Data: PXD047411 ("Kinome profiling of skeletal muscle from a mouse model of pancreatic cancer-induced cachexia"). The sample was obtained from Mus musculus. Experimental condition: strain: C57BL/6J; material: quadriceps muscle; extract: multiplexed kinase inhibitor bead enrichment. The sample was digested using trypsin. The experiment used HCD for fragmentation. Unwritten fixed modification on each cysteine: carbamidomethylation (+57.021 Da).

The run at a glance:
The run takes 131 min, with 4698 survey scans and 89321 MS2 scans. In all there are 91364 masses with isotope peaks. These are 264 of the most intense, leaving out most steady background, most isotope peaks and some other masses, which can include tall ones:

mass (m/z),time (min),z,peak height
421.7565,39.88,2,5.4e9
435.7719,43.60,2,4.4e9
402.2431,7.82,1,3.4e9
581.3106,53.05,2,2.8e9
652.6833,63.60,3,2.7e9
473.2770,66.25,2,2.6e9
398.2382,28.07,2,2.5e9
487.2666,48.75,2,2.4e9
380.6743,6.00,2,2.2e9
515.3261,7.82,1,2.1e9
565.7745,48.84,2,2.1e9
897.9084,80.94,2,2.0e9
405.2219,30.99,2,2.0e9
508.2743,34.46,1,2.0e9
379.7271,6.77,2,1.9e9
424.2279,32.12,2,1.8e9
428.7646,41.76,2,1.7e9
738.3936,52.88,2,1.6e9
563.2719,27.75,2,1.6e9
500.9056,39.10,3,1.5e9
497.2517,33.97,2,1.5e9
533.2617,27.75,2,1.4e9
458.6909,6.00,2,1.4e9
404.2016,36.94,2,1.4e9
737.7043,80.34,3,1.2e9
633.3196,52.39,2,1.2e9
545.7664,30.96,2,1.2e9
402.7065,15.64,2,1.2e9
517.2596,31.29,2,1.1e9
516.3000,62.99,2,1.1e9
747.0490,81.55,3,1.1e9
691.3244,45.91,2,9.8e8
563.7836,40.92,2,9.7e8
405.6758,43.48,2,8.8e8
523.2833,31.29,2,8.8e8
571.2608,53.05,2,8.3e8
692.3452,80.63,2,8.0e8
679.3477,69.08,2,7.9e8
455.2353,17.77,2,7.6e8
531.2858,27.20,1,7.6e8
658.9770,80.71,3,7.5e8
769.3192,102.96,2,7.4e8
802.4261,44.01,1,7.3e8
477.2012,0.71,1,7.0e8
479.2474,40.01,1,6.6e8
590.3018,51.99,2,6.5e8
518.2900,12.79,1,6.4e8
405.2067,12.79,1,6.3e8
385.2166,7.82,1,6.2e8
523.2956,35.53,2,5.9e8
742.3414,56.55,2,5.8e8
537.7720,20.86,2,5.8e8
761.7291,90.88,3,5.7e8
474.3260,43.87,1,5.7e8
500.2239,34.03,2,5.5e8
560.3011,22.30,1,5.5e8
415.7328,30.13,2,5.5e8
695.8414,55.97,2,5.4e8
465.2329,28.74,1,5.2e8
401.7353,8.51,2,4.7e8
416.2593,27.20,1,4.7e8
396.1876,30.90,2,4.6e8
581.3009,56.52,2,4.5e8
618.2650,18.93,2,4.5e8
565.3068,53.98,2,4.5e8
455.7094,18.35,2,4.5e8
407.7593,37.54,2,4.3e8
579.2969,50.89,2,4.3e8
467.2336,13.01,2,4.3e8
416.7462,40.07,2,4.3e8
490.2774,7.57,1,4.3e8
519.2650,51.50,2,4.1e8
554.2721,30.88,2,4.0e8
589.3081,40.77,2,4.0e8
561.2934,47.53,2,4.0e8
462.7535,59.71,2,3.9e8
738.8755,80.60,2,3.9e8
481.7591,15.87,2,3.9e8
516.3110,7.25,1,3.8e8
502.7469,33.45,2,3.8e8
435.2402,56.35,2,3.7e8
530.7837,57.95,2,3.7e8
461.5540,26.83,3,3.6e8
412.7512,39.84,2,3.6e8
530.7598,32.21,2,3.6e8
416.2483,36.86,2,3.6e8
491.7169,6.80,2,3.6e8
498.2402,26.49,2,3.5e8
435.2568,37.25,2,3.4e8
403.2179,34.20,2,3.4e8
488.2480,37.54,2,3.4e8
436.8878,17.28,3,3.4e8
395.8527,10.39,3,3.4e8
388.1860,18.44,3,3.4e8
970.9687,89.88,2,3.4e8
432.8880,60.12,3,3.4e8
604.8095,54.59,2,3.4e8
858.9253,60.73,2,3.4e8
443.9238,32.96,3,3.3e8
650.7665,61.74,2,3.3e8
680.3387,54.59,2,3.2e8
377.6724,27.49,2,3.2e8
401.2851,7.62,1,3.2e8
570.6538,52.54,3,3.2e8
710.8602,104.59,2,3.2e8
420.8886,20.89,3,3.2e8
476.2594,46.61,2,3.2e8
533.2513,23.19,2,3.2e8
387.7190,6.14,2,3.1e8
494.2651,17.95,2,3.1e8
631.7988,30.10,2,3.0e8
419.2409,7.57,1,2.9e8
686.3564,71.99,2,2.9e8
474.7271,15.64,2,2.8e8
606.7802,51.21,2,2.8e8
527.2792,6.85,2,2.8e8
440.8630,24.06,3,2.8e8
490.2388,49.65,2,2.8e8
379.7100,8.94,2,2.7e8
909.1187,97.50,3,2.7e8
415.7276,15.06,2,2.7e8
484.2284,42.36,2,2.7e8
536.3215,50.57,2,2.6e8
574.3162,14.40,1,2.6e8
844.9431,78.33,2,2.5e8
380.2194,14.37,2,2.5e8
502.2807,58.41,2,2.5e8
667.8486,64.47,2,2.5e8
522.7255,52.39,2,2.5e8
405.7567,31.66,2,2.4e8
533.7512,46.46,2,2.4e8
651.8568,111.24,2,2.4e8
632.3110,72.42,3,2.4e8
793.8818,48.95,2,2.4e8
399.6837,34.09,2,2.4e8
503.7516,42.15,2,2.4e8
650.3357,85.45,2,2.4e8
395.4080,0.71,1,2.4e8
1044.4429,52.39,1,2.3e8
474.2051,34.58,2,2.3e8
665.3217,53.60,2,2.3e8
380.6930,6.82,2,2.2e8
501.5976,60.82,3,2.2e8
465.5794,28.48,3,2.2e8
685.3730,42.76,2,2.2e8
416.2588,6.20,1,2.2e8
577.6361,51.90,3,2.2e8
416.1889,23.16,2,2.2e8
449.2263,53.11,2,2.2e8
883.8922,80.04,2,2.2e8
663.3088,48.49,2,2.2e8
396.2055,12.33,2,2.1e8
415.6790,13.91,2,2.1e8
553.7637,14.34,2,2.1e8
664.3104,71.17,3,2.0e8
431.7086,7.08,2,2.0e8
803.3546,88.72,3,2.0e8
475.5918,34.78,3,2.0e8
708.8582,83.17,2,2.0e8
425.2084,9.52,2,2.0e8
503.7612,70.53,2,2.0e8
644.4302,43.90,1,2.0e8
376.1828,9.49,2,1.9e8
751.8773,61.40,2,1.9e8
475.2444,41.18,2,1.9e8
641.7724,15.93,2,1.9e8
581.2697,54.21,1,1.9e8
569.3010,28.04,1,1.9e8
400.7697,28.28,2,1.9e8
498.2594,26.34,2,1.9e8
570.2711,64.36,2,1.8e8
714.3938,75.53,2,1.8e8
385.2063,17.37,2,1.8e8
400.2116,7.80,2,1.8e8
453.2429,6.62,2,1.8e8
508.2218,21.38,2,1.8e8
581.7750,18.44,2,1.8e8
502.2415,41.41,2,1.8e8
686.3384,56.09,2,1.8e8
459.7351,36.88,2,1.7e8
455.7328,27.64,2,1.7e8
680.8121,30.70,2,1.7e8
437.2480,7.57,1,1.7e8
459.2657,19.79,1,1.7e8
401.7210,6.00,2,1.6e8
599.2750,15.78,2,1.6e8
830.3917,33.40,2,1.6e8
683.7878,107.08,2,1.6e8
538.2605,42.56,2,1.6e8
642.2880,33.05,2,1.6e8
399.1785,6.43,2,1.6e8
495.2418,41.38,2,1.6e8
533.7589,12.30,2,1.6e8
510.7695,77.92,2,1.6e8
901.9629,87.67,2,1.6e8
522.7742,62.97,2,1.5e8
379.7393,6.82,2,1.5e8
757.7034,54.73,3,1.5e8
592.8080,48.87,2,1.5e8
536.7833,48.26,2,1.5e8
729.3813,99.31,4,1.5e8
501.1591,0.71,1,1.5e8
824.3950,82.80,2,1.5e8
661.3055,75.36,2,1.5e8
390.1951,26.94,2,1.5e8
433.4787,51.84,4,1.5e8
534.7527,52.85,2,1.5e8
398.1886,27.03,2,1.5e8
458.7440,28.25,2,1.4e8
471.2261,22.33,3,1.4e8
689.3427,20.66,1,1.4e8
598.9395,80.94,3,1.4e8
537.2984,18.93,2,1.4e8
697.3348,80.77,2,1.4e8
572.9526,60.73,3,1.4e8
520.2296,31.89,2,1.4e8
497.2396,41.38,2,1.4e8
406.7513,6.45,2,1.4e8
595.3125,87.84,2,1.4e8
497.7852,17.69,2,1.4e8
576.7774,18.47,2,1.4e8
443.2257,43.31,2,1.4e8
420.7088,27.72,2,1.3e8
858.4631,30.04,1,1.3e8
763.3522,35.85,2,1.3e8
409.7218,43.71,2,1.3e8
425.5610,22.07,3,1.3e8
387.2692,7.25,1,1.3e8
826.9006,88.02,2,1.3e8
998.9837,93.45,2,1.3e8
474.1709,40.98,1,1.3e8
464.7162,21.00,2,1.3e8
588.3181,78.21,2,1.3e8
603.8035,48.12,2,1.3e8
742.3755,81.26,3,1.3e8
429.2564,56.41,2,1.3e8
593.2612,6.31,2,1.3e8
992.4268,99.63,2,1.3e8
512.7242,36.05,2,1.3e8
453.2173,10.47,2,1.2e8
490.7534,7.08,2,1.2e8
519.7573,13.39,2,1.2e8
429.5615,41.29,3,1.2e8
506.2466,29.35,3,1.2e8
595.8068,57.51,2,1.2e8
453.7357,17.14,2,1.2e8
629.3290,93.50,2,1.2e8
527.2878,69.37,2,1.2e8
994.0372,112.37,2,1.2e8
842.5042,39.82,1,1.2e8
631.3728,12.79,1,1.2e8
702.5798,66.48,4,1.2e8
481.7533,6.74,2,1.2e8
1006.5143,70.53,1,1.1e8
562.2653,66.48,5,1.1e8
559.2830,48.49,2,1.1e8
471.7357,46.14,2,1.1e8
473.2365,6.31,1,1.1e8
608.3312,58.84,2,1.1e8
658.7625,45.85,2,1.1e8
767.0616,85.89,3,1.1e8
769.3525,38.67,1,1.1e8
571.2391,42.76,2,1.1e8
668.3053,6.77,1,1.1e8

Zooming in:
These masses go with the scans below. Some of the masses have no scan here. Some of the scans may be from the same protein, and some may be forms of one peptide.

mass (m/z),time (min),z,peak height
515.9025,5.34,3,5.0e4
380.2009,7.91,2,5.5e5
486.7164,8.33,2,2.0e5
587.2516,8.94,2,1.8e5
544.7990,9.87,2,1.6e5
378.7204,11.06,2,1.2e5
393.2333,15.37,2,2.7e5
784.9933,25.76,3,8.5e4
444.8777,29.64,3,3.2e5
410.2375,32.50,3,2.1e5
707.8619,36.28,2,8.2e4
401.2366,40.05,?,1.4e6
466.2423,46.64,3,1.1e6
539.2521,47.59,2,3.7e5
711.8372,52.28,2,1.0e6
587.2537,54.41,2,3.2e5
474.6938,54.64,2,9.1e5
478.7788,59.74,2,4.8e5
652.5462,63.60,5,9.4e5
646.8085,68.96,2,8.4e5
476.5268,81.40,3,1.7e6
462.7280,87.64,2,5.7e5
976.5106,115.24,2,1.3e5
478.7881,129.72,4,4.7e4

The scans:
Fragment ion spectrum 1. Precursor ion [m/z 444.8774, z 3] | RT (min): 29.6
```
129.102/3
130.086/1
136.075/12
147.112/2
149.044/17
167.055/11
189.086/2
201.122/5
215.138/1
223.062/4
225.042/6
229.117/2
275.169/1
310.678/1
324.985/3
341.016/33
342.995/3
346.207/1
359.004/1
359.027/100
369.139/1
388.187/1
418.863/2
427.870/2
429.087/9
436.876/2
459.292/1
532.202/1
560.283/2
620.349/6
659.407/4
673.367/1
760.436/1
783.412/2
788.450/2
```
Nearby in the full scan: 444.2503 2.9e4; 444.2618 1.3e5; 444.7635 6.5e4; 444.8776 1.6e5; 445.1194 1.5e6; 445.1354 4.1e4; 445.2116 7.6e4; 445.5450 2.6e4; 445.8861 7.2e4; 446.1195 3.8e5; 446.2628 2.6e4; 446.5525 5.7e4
Marked peaks:
  147.11 y1
  620.35 y5
  310.68 y5^2+
  783.41 y6
  129.10 y1-H2O
  130.09 y1-NH3
  369.14 b3-H2O
  532.20 b4-H2O
  136.08 Imm-Y
Assignment: QEEYYGYRPK
Probability: 90%
From: Voltage-dependent L-type calcium channel subunit alpha-1S (Cacna1s, Q02789)

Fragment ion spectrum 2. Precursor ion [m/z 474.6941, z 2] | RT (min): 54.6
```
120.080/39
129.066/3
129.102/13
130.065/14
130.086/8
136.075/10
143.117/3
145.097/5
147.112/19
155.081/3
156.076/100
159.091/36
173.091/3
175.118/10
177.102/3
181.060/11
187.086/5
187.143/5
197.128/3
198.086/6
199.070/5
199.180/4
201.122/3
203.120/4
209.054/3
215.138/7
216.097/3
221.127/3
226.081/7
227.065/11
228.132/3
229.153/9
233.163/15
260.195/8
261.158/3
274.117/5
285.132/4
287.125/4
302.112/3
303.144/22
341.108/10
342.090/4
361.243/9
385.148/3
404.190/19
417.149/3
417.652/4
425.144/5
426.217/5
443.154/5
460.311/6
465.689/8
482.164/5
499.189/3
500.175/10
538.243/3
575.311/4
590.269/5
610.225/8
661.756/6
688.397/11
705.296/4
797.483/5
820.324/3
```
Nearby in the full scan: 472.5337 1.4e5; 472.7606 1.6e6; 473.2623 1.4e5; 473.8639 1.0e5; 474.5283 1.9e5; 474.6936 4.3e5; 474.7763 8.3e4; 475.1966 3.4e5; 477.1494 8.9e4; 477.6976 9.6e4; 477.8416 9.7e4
Marked peaks:
  156.08 y1
  303.14 y2
  404.19 y3
  590.27 y4
  705.30 y5
  820.32 y6
  285.13 y2-H2O
  226.08 b2-H2O
  227.07 b2-NH3
  341.11 b3-H2O
  342.09 b3-NH3
  216.10 a2
  465.69 p-H2O^2+
  274.12 int(DW-CO)
  302.11 int(DW)
  120.08 Imm-F
  159.09 Imm-W
Assignment: QDDWTFH
Probability: 99%
From: NADH dehydrogenase [ubiquinone] 1 alpha subcomplex subunit 10, mitochondrial (Ndufa10, Q99LC3)

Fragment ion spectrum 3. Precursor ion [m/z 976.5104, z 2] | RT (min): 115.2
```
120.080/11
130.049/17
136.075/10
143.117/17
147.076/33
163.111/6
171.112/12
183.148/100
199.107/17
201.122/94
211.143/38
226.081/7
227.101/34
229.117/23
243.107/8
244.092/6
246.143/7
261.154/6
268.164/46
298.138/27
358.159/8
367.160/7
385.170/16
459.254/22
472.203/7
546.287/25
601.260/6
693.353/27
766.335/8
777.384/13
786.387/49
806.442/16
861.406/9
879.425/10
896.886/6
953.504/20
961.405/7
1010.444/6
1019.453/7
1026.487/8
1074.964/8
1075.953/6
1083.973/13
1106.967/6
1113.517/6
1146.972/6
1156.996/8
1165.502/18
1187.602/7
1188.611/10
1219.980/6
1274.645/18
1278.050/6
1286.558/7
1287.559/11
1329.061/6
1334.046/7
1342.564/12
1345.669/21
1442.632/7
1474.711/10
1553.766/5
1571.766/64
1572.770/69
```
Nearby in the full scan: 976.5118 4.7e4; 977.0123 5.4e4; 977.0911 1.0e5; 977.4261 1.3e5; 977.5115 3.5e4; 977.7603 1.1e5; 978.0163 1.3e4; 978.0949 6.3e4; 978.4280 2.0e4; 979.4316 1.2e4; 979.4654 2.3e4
Marked peaks:
  261.15 y2
  459.25 y4
  546.29 y5
  693.35 y6
  806.44 y7
  953.50 y8
  1187.60 y10
  1274.65 y11
  1345.67 y12
  1474.71 y13
  1571.77 y14
  786.39 y14^2+
  171.11 b2
  268.16 b3
  1553.77 y14-H2O
  777.38 y14-H2O^2+
  143.12 a2
  298.14 int(PEA)
  385.17 int(PEAS)
  472.20 int(PEASS)
  120.08 Imm-F
  1572.77 y14 isotope
Assignment: AVPIPEASSFFIFSPTNK
Probability: 99%
From: Voltage-dependent L-type calcium channel subunit alpha-1S (Cacna1s, Q02789)

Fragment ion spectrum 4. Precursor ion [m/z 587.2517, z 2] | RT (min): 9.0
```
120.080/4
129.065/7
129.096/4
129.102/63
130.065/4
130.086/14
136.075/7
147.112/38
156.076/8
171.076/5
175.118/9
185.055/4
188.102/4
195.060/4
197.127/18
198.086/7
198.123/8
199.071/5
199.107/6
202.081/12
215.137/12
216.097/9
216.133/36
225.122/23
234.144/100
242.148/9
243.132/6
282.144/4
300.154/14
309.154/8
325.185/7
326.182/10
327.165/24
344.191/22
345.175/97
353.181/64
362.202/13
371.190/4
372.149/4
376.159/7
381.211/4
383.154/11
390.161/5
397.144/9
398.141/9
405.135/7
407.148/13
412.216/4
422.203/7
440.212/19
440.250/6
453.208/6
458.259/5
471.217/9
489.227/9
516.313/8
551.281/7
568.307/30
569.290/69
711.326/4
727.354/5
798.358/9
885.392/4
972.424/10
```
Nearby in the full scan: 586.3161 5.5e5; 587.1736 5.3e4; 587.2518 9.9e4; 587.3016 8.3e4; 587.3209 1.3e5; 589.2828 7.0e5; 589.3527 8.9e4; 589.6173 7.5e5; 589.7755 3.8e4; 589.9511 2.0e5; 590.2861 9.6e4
Marked peaks:
  147.11 y1
  234.14 y2
  381.21 y3
  711.33 y6
  798.36 y7
  885.39 y8
  972.42 y9
  202.08 b2
  129.10 y1-H2O
  130.09 y1-NH3
  216.13 y2-H2O
  185.06 b2-NH3
  120.08 Imm-F
Assignment: SNSSSSNEFSK
Probability: 99%
From: Filaggrin-2 (FLG2, Q5D862, Homo sapiens), a common contaminant

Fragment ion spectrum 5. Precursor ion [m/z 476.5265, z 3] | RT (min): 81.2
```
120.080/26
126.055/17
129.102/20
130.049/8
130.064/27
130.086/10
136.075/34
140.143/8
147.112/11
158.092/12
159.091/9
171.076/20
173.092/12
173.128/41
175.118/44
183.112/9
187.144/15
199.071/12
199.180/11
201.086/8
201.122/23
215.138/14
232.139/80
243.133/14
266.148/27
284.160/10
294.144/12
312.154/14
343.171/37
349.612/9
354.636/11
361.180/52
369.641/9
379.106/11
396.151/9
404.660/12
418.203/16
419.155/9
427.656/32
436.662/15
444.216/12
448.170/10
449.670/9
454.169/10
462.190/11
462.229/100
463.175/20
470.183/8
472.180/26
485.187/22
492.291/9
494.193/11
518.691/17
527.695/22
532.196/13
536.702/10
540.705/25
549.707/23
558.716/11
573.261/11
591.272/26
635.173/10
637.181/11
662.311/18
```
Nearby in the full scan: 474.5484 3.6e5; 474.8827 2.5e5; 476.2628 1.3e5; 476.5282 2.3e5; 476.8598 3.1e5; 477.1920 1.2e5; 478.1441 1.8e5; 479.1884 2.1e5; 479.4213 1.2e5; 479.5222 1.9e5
Marked peaks: -
Assignment: no confident match

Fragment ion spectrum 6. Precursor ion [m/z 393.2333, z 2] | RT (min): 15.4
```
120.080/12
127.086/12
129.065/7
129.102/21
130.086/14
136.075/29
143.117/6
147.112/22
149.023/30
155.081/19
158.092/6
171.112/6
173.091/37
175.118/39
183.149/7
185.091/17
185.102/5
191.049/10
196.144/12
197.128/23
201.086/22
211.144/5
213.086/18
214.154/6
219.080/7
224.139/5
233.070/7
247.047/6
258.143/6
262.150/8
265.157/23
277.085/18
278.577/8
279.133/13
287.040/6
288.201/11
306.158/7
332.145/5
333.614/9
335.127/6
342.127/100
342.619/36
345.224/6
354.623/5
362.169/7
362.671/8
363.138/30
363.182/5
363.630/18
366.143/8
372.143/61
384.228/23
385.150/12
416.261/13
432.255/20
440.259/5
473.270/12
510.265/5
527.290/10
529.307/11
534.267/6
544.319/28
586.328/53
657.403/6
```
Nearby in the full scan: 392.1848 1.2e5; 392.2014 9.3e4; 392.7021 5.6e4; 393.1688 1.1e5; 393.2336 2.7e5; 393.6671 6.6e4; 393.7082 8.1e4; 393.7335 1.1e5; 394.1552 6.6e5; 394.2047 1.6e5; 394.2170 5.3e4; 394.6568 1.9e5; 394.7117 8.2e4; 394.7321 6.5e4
Marked peaks:
  175.12 y1
  288.20 y2
  345.22 y3
  416.26 y4
  544.32 y5
  657.40 y6
  158.09 y1-NH3
  527.29 y5-NH3
  224.14 b2-H2O
  214.15 a2
  384.23 p-H2O^2+
Assignment: QIQAGLR
Probability: 99%
From: Voltage-dependent L-type calcium channel subunit alpha-1S (Cacna1s, Q02789)

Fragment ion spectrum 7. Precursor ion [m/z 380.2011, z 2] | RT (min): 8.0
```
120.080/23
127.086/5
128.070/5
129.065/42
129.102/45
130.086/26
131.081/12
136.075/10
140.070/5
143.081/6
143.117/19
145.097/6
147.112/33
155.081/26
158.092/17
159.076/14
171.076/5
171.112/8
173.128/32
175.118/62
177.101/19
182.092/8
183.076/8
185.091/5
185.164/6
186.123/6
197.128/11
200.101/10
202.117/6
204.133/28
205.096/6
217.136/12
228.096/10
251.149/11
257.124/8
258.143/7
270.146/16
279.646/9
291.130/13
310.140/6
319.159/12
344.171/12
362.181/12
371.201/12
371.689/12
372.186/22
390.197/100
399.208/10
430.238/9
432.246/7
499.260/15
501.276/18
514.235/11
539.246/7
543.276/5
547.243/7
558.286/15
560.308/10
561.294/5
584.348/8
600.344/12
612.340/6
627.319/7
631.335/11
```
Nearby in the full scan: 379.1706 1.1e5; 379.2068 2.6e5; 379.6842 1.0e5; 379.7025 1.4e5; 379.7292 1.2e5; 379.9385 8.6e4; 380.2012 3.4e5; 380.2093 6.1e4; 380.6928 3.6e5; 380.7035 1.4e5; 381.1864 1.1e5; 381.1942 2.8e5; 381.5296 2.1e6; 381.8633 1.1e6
Marked peaks:
  147.11 y1
  204.13 y2
  319.16 y3
  390.20 y4
  560.31 y6
  631.34 y7
  129.07 b2
  200.10 b3
  129.10 y1-H2O
  130.09 y1-NH3
  186.12 y2-H2O
  372.19 y4-H2O
  543.28 y6-NH3
  182.09 b3-H2O
  371.20 p-H2O^2+
  371.69 p-NH3^2+
Assignment: AGALGADGK
Probability: 90%
From: Hephaestin (Heph, Q9Z0Z4)

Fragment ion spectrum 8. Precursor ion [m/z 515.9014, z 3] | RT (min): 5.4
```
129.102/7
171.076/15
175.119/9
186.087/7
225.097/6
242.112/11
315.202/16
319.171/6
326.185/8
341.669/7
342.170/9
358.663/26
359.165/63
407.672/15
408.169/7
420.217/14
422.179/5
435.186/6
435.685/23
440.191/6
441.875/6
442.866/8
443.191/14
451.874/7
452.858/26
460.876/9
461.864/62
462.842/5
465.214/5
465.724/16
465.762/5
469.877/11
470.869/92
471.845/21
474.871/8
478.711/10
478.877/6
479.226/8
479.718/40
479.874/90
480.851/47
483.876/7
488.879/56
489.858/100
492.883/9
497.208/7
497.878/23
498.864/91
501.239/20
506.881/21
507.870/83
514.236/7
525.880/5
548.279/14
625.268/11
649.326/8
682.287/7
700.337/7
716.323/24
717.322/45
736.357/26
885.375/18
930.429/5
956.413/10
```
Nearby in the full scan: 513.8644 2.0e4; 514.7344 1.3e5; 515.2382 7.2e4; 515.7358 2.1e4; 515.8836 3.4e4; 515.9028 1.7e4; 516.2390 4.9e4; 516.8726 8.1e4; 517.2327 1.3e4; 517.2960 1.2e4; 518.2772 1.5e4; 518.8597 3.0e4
Marked peaks:
  175.12 y1
  319.17 y3
  420.22 y4
  548.28 y5
  649.33 y6
  736.36 y7
  225.10 b2
  440.19 b4
  497.21 b5
  625.27 b6
  682.29 b7
  422.18 b4-H2O
Assignment: HSQSGQGQSTQTGSR
Probability: 90%
From: Filaggrin-2 (FLG2, Q5D862, Homo sapiens), a common contaminant

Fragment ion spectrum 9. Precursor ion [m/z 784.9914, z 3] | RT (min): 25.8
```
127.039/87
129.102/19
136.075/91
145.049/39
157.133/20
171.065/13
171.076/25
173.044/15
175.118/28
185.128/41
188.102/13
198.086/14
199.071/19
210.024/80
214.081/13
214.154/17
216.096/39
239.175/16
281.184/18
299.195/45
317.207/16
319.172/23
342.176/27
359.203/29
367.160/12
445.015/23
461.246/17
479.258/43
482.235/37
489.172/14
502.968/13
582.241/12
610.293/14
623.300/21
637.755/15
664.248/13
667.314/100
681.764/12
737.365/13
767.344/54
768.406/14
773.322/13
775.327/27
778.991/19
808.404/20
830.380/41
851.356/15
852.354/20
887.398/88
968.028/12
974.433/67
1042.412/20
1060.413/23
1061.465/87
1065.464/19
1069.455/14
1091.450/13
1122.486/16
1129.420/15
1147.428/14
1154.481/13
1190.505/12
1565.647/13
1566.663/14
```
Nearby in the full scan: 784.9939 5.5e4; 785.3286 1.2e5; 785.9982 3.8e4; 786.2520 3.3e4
Marked peaks:
  175.12 y1
  319.17 y3
  482.24 y4
  610.29 y5
  667.31 y6
  830.38 y7
  887.40 y8
  974.43 y9
  1061.47 y10
  1190.51 y11
  1565.65 y16
  216.10 b2
  582.24 b12^2+
  198.09 b2-H2O
  199.07 b2-NH3
  637.76 b13-H2O^2+
  681.76 b14-NH3^2+
  188.10 a2
  778.99 p-H2O^3+
  136.08 Imm-Y
  1566.66 y16 isotope
Assignment: QSSYGQHGSGSSQ(+0.98)SSGYGQYGSR
Probability: 60%
Could also be: QSSYGQ(+0.98)HGSGSSQSSGYGQYGSR, probability 30%
The fragments leave the site open.
From: Filaggrin-2 (FLG2, Q5D862, Homo sapiens), a common contaminant

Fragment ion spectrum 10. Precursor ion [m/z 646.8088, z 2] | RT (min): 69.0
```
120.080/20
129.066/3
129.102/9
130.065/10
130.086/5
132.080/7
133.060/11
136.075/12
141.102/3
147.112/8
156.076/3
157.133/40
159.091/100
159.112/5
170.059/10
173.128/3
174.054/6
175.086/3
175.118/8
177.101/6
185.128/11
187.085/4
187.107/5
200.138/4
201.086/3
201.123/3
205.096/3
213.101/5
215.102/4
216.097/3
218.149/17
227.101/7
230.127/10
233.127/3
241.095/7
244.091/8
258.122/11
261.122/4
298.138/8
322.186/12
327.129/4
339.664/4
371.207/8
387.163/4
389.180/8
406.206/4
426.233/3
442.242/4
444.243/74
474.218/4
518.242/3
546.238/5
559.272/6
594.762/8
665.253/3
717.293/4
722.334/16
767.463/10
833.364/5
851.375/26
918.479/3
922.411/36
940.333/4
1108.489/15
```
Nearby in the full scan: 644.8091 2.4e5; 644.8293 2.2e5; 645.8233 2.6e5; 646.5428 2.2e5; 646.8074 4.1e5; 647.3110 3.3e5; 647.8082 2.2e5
Marked peaks:
  147.11 y1
  218.15 y2
  444.24 y4
  559.27 y5
  722.33 y6
  851.38 y7
  922.41 y8
  1108.49 y9
  185.13 b2
  371.21 b3
  442.24 b4
  129.10 y1-H2O
  130.09 y1-NH3
  200.14 y2-H2O
  201.12 y2-NH3
  426.23 y4-H2O
  833.36 y7-H2O
  546.24 y9-NH3^2+
  157.13 a2
  201.09 int(AE)
  227.10 int(PE)
  230.13 int(WA-CO)
  258.12 int(WA)
  298.14 int(PEA)
  387.16 int(WAE)
  136.08 Imm-Y
  159.09 Imm-W
Assignment: AIWAEYDPEAK
Probability: 99%
From: Voltage-dependent L-type calcium channel subunit alpha-1S (Cacna1s, Q02789)

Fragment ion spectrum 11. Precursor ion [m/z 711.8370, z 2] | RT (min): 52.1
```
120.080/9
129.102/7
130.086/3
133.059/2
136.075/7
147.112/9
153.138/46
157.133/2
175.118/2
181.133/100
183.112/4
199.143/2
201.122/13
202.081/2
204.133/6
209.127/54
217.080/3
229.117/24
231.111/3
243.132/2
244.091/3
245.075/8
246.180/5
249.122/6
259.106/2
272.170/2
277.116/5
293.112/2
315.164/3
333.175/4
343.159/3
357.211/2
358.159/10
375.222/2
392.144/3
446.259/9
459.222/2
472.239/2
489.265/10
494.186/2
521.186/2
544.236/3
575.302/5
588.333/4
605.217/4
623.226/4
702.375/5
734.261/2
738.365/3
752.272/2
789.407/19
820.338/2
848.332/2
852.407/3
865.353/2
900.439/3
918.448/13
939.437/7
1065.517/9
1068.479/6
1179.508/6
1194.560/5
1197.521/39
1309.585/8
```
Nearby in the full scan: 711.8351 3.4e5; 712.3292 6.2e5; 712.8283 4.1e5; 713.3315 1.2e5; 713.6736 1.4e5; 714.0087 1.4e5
Marked peaks:
  147.11 y1
  246.18 y2
  375.22 y3
  489.27 y4
  588.33 y5
  702.38 y6
  789.41 y7
  918.45 y8
  1065.52 y9
  1194.56 y10
  1309.59 y11
  229.12 b2
  358.16 b3
  129.10 y1-H2O
  130.09 y1-NH3
  357.21 y3-H2O
  472.24 y4-NH3
  900.44 y8-H2O
  201.12 a2
  343.16 int(VNE)
  392.14 int(DEF)
  521.19 int(DEFE)
  120.08 Imm-F
Assignment: IDEFESNVNEVK
Probability: 99%
From: Voltage-dependent L-type calcium channel subunit alpha-1S (Cacna1s, Q02789)

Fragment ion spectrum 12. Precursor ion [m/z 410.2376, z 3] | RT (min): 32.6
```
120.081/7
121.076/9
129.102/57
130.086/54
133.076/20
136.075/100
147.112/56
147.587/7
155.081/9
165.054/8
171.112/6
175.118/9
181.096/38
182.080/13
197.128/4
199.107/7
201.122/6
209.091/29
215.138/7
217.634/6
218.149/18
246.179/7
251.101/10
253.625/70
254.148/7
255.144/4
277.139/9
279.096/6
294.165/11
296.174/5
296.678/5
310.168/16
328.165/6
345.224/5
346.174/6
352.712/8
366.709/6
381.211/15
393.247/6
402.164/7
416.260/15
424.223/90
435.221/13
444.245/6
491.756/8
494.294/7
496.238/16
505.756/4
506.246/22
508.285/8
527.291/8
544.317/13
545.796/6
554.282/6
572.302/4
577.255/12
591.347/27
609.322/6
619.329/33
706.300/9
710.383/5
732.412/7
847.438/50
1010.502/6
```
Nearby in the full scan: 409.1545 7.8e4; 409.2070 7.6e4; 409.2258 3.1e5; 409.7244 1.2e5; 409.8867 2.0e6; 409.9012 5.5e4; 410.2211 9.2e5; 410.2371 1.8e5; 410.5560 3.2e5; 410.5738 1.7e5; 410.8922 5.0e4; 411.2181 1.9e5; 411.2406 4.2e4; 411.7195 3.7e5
Against scan 6, this peptide measures about 443.24 Da heavier. The peaks in common include scan 6's y1, y3, y4 and y5.
Marked peaks:
  175.12 y1
  345.22 y3
  416.26 y4
  544.32 y5
  444.25 b4
  572.30 b5
  527.29 y5-NH3
Assignment: KDTVQIQAGLR
Probability: 90%
From: Voltage-dependent L-type calcium channel subunit alpha-1S (Cacna1s, Q02789)
Probably mixed in: HRPDLIDYAK, 3+, precursor 409.88. Ions: y1 147.11, y2 218.15, b2 294.17, y3 381.21, y4 496.24, b4 506.25, y5 609.32, b5 619.33, b6 732.41, b7 847.44, b8 1010.50

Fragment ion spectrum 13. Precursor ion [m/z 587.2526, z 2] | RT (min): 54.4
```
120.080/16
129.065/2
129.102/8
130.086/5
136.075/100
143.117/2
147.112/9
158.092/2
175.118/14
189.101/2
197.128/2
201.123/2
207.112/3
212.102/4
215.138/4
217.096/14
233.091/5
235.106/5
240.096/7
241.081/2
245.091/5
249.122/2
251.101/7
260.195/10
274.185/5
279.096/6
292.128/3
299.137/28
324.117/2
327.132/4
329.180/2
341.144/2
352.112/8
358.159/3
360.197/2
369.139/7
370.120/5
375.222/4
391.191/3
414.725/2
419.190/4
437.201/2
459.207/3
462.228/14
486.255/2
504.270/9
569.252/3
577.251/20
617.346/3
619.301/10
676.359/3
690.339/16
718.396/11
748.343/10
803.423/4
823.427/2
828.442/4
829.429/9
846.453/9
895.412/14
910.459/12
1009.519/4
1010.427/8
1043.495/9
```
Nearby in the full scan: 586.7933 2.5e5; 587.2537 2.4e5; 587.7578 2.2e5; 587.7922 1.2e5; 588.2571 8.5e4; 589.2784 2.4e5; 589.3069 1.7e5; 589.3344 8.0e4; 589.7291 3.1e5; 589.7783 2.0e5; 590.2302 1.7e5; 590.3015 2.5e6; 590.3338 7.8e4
Marked peaks:
  175.12 y1
  274.19 y2
  504.27 y4
  619.30 y5
  748.34 y6
  895.41 y7
  1010.43 y8
  279.10 b2
  158.09 y1-NH3
  251.10 a2
  120.08 Imm-F
  136.08 Imm-Y
Assignment: YDFEDTEVR
Probability: 99%
From: Voltage-dependent L-type calcium channel subunit alpha-1S (Cacna1s, Q02789)

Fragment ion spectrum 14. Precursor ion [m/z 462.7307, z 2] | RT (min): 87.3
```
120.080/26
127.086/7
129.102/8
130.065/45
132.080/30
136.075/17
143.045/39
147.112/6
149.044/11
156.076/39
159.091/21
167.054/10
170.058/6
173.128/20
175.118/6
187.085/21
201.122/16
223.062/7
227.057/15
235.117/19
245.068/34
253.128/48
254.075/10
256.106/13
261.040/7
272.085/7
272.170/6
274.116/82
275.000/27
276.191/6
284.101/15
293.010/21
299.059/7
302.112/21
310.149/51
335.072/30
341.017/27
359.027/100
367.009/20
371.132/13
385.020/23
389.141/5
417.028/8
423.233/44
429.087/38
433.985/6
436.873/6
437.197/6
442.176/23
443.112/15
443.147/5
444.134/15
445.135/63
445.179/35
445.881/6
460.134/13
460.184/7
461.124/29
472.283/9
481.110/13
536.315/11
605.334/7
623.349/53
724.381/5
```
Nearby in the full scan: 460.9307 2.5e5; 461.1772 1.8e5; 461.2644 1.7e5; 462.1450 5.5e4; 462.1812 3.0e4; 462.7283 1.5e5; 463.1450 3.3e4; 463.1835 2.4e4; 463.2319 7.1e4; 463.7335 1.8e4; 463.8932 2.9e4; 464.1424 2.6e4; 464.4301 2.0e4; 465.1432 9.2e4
Marked peaks:
  156.08 y1
  253.13 y2
  310.15 y3
  423.23 y4
  536.32 y5
  623.35 y6
  302.11 b2
  389.14 b3
  235.12 y2-H2O
  605.33 y6-H2O
  284.10 b2-H2O
  371.13 b3-H2O
  274.12 a2
  159.09 Imm-W
Assignment: DWSILGPH
Probability: 99%
From: Voltage-dependent L-type calcium channel subunit alpha-1S (Cacna1s, Q02789) (or a close relative)

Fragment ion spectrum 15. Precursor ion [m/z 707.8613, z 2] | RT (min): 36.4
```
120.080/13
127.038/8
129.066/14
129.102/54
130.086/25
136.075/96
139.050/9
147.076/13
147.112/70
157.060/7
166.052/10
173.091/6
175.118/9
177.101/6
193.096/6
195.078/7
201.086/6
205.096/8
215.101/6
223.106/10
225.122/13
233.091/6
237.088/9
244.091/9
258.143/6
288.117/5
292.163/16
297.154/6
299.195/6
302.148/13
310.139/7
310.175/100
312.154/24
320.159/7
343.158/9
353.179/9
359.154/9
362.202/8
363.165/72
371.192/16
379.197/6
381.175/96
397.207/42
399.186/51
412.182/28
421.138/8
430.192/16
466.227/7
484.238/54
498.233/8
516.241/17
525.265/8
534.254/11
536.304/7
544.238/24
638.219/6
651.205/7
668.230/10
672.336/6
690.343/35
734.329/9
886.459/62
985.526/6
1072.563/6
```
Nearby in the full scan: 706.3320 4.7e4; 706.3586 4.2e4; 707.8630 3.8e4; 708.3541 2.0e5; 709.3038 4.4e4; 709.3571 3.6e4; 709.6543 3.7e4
Marked peaks:
  147.11 y1
  362.20 y3
  886.46 y8
  985.53 y9
  1072.56 y10
  215.10 b2
  343.16 b3
  430.19 b4
  129.10 y1-H2O
  130.09 y1-NH3
  258.14 y2-NH3
  412.18 b4-H2O
Assignment: VDQSVPANEISQK
Probability: 90%
From: Small ribosomal subunit protein mS31 (Mrps31, Q61733)

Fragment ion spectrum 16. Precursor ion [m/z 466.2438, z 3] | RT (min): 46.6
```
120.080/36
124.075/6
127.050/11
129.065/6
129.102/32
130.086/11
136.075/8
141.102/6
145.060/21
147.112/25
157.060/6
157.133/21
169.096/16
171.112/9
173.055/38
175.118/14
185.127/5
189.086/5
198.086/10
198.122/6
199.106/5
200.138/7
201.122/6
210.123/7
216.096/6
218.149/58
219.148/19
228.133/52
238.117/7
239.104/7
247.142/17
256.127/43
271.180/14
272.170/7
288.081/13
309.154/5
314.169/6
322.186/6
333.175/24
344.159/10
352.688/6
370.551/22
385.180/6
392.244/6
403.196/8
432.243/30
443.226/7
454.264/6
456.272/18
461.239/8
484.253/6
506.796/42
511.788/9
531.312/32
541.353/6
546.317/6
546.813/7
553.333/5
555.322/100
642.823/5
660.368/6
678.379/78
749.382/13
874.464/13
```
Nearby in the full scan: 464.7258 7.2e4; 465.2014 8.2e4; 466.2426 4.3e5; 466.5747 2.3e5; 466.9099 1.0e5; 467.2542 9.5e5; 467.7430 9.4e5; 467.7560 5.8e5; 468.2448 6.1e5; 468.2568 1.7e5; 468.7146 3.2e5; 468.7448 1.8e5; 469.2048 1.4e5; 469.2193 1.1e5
Marked peaks:
  175.12 y1
  272.17 y2
  541.35 y4
  271.18 y4^2+
  392.24 y6^2+
  456.27 y7^2+
  506.80 y8^2+
  555.32 y9^2+
  370.55 y9^3+
  173.06 b2
  288.08 b3
  546.32 y9-H2O^2+
  546.81 y9-NH3^2+
  145.06 a2
Assignment: DGDPTQIELRPR
Probability: 99%
From: Voltage-dependent L-type calcium channel subunit alpha-1S (Cacna1s, Q02789)

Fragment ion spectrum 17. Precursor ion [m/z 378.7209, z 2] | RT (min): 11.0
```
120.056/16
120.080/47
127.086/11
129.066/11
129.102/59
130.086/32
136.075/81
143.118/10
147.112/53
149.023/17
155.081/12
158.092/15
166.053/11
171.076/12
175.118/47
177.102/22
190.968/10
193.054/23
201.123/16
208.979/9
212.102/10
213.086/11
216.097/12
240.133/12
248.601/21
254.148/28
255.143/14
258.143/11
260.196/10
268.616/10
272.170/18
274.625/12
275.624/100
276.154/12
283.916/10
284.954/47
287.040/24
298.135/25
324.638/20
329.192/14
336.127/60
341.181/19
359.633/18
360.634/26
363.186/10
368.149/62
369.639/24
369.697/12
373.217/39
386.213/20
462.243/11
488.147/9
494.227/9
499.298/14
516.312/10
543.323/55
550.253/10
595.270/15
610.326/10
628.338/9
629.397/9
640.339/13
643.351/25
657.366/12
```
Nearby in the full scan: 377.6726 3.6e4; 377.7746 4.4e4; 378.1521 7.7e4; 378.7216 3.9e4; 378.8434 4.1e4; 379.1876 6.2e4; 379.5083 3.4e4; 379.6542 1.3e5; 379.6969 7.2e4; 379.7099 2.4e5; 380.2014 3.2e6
Marked peaks:
  175.12 y1
  272.17 y2
  329.19 y3
  386.21 y4
  499.30 y5
  643.35 y7
  201.12 b2
  258.14 b3
  158.09 y1-NH3
  255.14 y2-NH3
  240.13 b3-H2O
Assignment: LSGLGGPR
Probability: 90%
From: LIM domain-containing protein ajuba (Ajuba, Q91XC0)

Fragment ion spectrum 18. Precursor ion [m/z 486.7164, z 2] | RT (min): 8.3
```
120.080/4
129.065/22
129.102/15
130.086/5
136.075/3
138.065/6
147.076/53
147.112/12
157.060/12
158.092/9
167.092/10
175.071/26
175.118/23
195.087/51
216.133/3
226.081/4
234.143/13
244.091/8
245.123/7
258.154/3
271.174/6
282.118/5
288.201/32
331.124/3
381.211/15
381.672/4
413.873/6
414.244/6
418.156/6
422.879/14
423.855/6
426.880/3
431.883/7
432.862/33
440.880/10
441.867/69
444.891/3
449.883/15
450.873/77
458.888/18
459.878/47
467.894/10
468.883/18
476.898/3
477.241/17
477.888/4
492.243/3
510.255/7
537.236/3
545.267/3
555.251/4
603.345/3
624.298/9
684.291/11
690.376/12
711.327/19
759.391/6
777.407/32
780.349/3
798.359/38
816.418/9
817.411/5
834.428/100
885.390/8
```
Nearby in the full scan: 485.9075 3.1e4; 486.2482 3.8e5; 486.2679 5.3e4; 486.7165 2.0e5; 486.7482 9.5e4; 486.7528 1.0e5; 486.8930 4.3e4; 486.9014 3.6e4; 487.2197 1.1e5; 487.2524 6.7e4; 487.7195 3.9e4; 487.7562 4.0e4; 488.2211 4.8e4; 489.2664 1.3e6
Relative to scan 4, this peptide measures about 201.07 Da lighter. Recurring here: that scan's y1, y2, y3, y6, y7 and y8.
Marked peaks:
  147.11 y1
  234.14 y2
  381.21 y3
  510.26 y4
  624.30 y5
  711.33 y6
  798.36 y7
  885.39 y8
  175.07 b2
  129.10 y1-H2O
  130.09 y1-NH3
  216.13 y2-H2O
  492.24 y4-H2O
  780.35 y7-H2O
  157.06 b2-H2O
  244.09 b3-H2O
  331.12 b4-H2O
  147.08 a2
  418.16 int(SSNE)
  120.08 Imm-F
Assignment: SSSSNEFSK
Probability: 99%
From: Filaggrin-2 (FLG2, Q5D862, Homo sapiens), a common contaminant

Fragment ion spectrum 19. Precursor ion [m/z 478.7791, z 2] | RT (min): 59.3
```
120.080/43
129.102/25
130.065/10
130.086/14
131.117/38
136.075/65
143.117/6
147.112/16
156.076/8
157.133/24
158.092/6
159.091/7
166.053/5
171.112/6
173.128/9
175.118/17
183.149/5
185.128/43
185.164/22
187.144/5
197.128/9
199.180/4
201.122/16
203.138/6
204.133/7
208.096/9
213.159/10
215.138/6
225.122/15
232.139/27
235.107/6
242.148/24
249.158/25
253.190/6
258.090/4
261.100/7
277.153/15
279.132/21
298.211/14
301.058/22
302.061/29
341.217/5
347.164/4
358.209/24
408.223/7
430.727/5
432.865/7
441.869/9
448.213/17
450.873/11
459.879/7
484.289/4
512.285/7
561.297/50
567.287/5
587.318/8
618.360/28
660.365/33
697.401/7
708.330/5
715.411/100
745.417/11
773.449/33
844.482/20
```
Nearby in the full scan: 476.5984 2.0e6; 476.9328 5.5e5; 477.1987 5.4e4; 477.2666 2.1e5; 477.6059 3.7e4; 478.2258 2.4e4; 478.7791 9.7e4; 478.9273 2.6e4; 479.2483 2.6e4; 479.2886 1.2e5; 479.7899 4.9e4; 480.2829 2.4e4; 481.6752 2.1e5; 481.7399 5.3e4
Marked peaks:
  147.11 y1
  204.13 y2
  408.22 y4
  618.36 y6
  715.41 y7
  358.21 y7^2+
  242.15 b2
  129.10 y1-H2O
  130.09 y1-NH3
  225.12 b2-NH3
  512.29 int(PPLGF)
  120.08 Imm-F
Assignment: IQPPLGFGK
Probability: 99%
From: Voltage-dependent L-type calcium channel subunit alpha-1S (Cacna1s, Q02789) (or a close relative)

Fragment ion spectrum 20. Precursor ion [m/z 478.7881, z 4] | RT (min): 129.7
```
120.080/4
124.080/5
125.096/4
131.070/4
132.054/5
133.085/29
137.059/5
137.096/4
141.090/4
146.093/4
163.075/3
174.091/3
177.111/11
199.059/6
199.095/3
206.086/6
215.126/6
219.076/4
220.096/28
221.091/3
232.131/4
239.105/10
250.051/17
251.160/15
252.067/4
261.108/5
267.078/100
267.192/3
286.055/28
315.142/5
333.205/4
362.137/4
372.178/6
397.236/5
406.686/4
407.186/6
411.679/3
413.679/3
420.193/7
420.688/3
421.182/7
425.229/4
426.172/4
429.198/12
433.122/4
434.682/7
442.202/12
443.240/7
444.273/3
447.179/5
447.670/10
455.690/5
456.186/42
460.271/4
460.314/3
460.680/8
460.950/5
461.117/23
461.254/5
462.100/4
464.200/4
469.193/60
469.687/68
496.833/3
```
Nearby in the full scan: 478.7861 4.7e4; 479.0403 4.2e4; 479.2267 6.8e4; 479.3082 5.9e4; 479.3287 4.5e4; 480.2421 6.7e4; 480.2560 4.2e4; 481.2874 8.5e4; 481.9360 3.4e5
Marked peaks: -
Assignment: unassigned

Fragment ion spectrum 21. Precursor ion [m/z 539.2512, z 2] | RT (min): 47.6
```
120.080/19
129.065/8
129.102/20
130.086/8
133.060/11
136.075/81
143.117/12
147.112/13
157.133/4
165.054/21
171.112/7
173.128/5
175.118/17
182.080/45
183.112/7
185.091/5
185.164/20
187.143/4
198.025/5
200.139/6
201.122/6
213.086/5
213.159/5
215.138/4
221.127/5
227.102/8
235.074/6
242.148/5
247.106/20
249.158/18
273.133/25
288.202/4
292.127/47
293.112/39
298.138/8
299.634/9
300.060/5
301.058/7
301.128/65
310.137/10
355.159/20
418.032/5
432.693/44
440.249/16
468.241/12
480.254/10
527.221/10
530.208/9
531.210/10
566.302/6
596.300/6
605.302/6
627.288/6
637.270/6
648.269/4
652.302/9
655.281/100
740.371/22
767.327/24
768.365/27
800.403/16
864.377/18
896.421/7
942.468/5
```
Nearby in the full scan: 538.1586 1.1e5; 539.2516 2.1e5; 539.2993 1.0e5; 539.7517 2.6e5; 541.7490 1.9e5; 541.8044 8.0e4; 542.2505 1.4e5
Marked peaks:
  182.08 y1
  310.14 y2
  301.13 b2
  527.22 b4
  299.63 b5^2+
  655.28 b6
  768.37 b7
  896.42 b8
  292.13 y2-H2O
  293.11 y2-NH3
  637.27 b6-H2O
  273.13 a2
  627.29 a6
  740.37 a7
  129.07 int(AG)
  143.12 int(GI-CO)
  171.11 int(GI)
  227.10 int(PE)
  242.15 int(IQ)
  298.14 int(PEA)
  355.16 int(PEAG)
  468.24 int(PEAGI)
  596.30 int(PEAGIQ)
  136.08 Imm-Y
Assignment: HYPEAGIQY
Probability: 99%
From: NADH dehydrogenase [ubiquinone] 1 alpha subcomplex subunit 10, mitochondrial (Ndufa10, Q99LC3)

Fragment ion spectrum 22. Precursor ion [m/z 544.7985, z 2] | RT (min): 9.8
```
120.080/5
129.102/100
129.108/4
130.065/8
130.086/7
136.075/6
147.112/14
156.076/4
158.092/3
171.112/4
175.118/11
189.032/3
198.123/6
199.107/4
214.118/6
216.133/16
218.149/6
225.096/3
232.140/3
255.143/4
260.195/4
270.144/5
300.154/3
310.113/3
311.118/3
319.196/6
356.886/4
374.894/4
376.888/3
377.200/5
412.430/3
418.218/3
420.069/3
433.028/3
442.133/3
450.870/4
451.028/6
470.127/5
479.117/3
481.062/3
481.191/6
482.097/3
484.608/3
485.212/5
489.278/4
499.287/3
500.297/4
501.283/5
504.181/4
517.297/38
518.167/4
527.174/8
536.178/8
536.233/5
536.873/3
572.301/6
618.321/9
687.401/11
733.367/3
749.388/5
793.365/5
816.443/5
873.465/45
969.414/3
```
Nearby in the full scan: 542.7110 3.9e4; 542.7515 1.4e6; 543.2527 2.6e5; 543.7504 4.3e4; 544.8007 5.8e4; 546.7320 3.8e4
Marked peaks:
  147.11 y1
  218.15 y2
  319.20 y3
  517.30 y5
  687.40 y7
  816.44 y8
  873.47 y9
  501.28 y10^2+
  216.13 b2
  572.30 b6
  129.10 y1-H2O
  130.09 y1-NH3
  499.29 y5-H2O
  198.12 b2-H2O
  199.11 b2-NH3
  255.14 b3-H2O
  300.15 int(EGI)
Assignment: SKGEGIPTTAK
Probability: 99%
From: Voltage-dependent L-type calcium channel subunit alpha-1S (Cacna1s, Q02789)

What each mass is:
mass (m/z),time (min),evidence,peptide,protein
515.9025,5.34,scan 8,HSQSGQGQSTQTGSR,"FLG2 of Homo sapiens, a contaminant"
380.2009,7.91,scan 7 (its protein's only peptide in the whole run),AGALGADGK,Heph (rests on one peptide)
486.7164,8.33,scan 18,SSSSNEFSK,"FLG2 of Homo sapiens, a contaminant"
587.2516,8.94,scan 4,SNSSSSNEFSK,"FLG2 of Homo sapiens, a contaminant"
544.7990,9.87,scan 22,SKGEGIPTTAK,Cacna1s
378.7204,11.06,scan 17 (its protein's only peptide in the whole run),LSGLGGPR,Ajuba (rests on one peptide)
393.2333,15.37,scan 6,QIQAGLR,Cacna1s
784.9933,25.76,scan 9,QSSYGQHGSGSSQ(+0.98)SSGYGQYGSR (site uncertain),"FLG2 of Homo sapiens, a contaminant"
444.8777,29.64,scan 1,QEEYYGYRPK,Cacna1s
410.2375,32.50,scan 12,KDTVQIQAGLR,Cacna1s
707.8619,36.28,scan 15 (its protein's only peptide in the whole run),VDQSVPANEISQK,Mrps31 (rests on one peptide)
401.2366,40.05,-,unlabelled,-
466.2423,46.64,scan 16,DGDPTQIELRPR,Cacna1s
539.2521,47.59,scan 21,HYPEAGIQY,Ndufa10
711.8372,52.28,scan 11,IDEFESNVNEVK,Cacna1s
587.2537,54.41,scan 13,YDFEDTEVR,Cacna1s
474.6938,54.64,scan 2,QDDWTFH,Ndufa10
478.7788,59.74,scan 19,IQPPLGFGK,Cacna1s (or a close relative)
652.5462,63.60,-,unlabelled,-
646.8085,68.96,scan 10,AIWAEYDPEAK,Cacna1s
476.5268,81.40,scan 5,unlabelled,-
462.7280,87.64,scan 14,DWSILGPH,Cacna1s (or a close relative)
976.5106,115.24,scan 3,AVPIPEASSFFIFSPTNK,Cacna1s
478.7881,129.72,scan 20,unlabelled,-

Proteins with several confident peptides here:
- Scans 1, 3, 6, 10, 11, 12, 13, 14, 16, 19 and 22: 11 peptides of Voltage-dependent L-type calcium channel subunit alpha-1S (Cacna1s, Q02789). These scans cover residues 585-593, 709-719, 722-733, 770-787, 977-988, 1390-1397, 1404-1414, 1429-1437 and 1540-1560 of its 1852 residues. 2 of the peptides could also come from a close relative.
- Scans 2 and 21: 2 peptides of NADH dehydrogenase [ubiquinone] 1 alpha subcomplex subunit 10, mitochondrial (Ndufa10, Q99LC3). These scans cover residues 85-93 and 286-292 of its 355 residues.
- Scans 4, 8, 9 and 18: 4 peptides of Filaggrin-2 (FLG2, Q5D862, Homo sapiens), a common contaminant. These scans cover residues 405-415, 540-562 and 1249-1263 of its 2391 residues.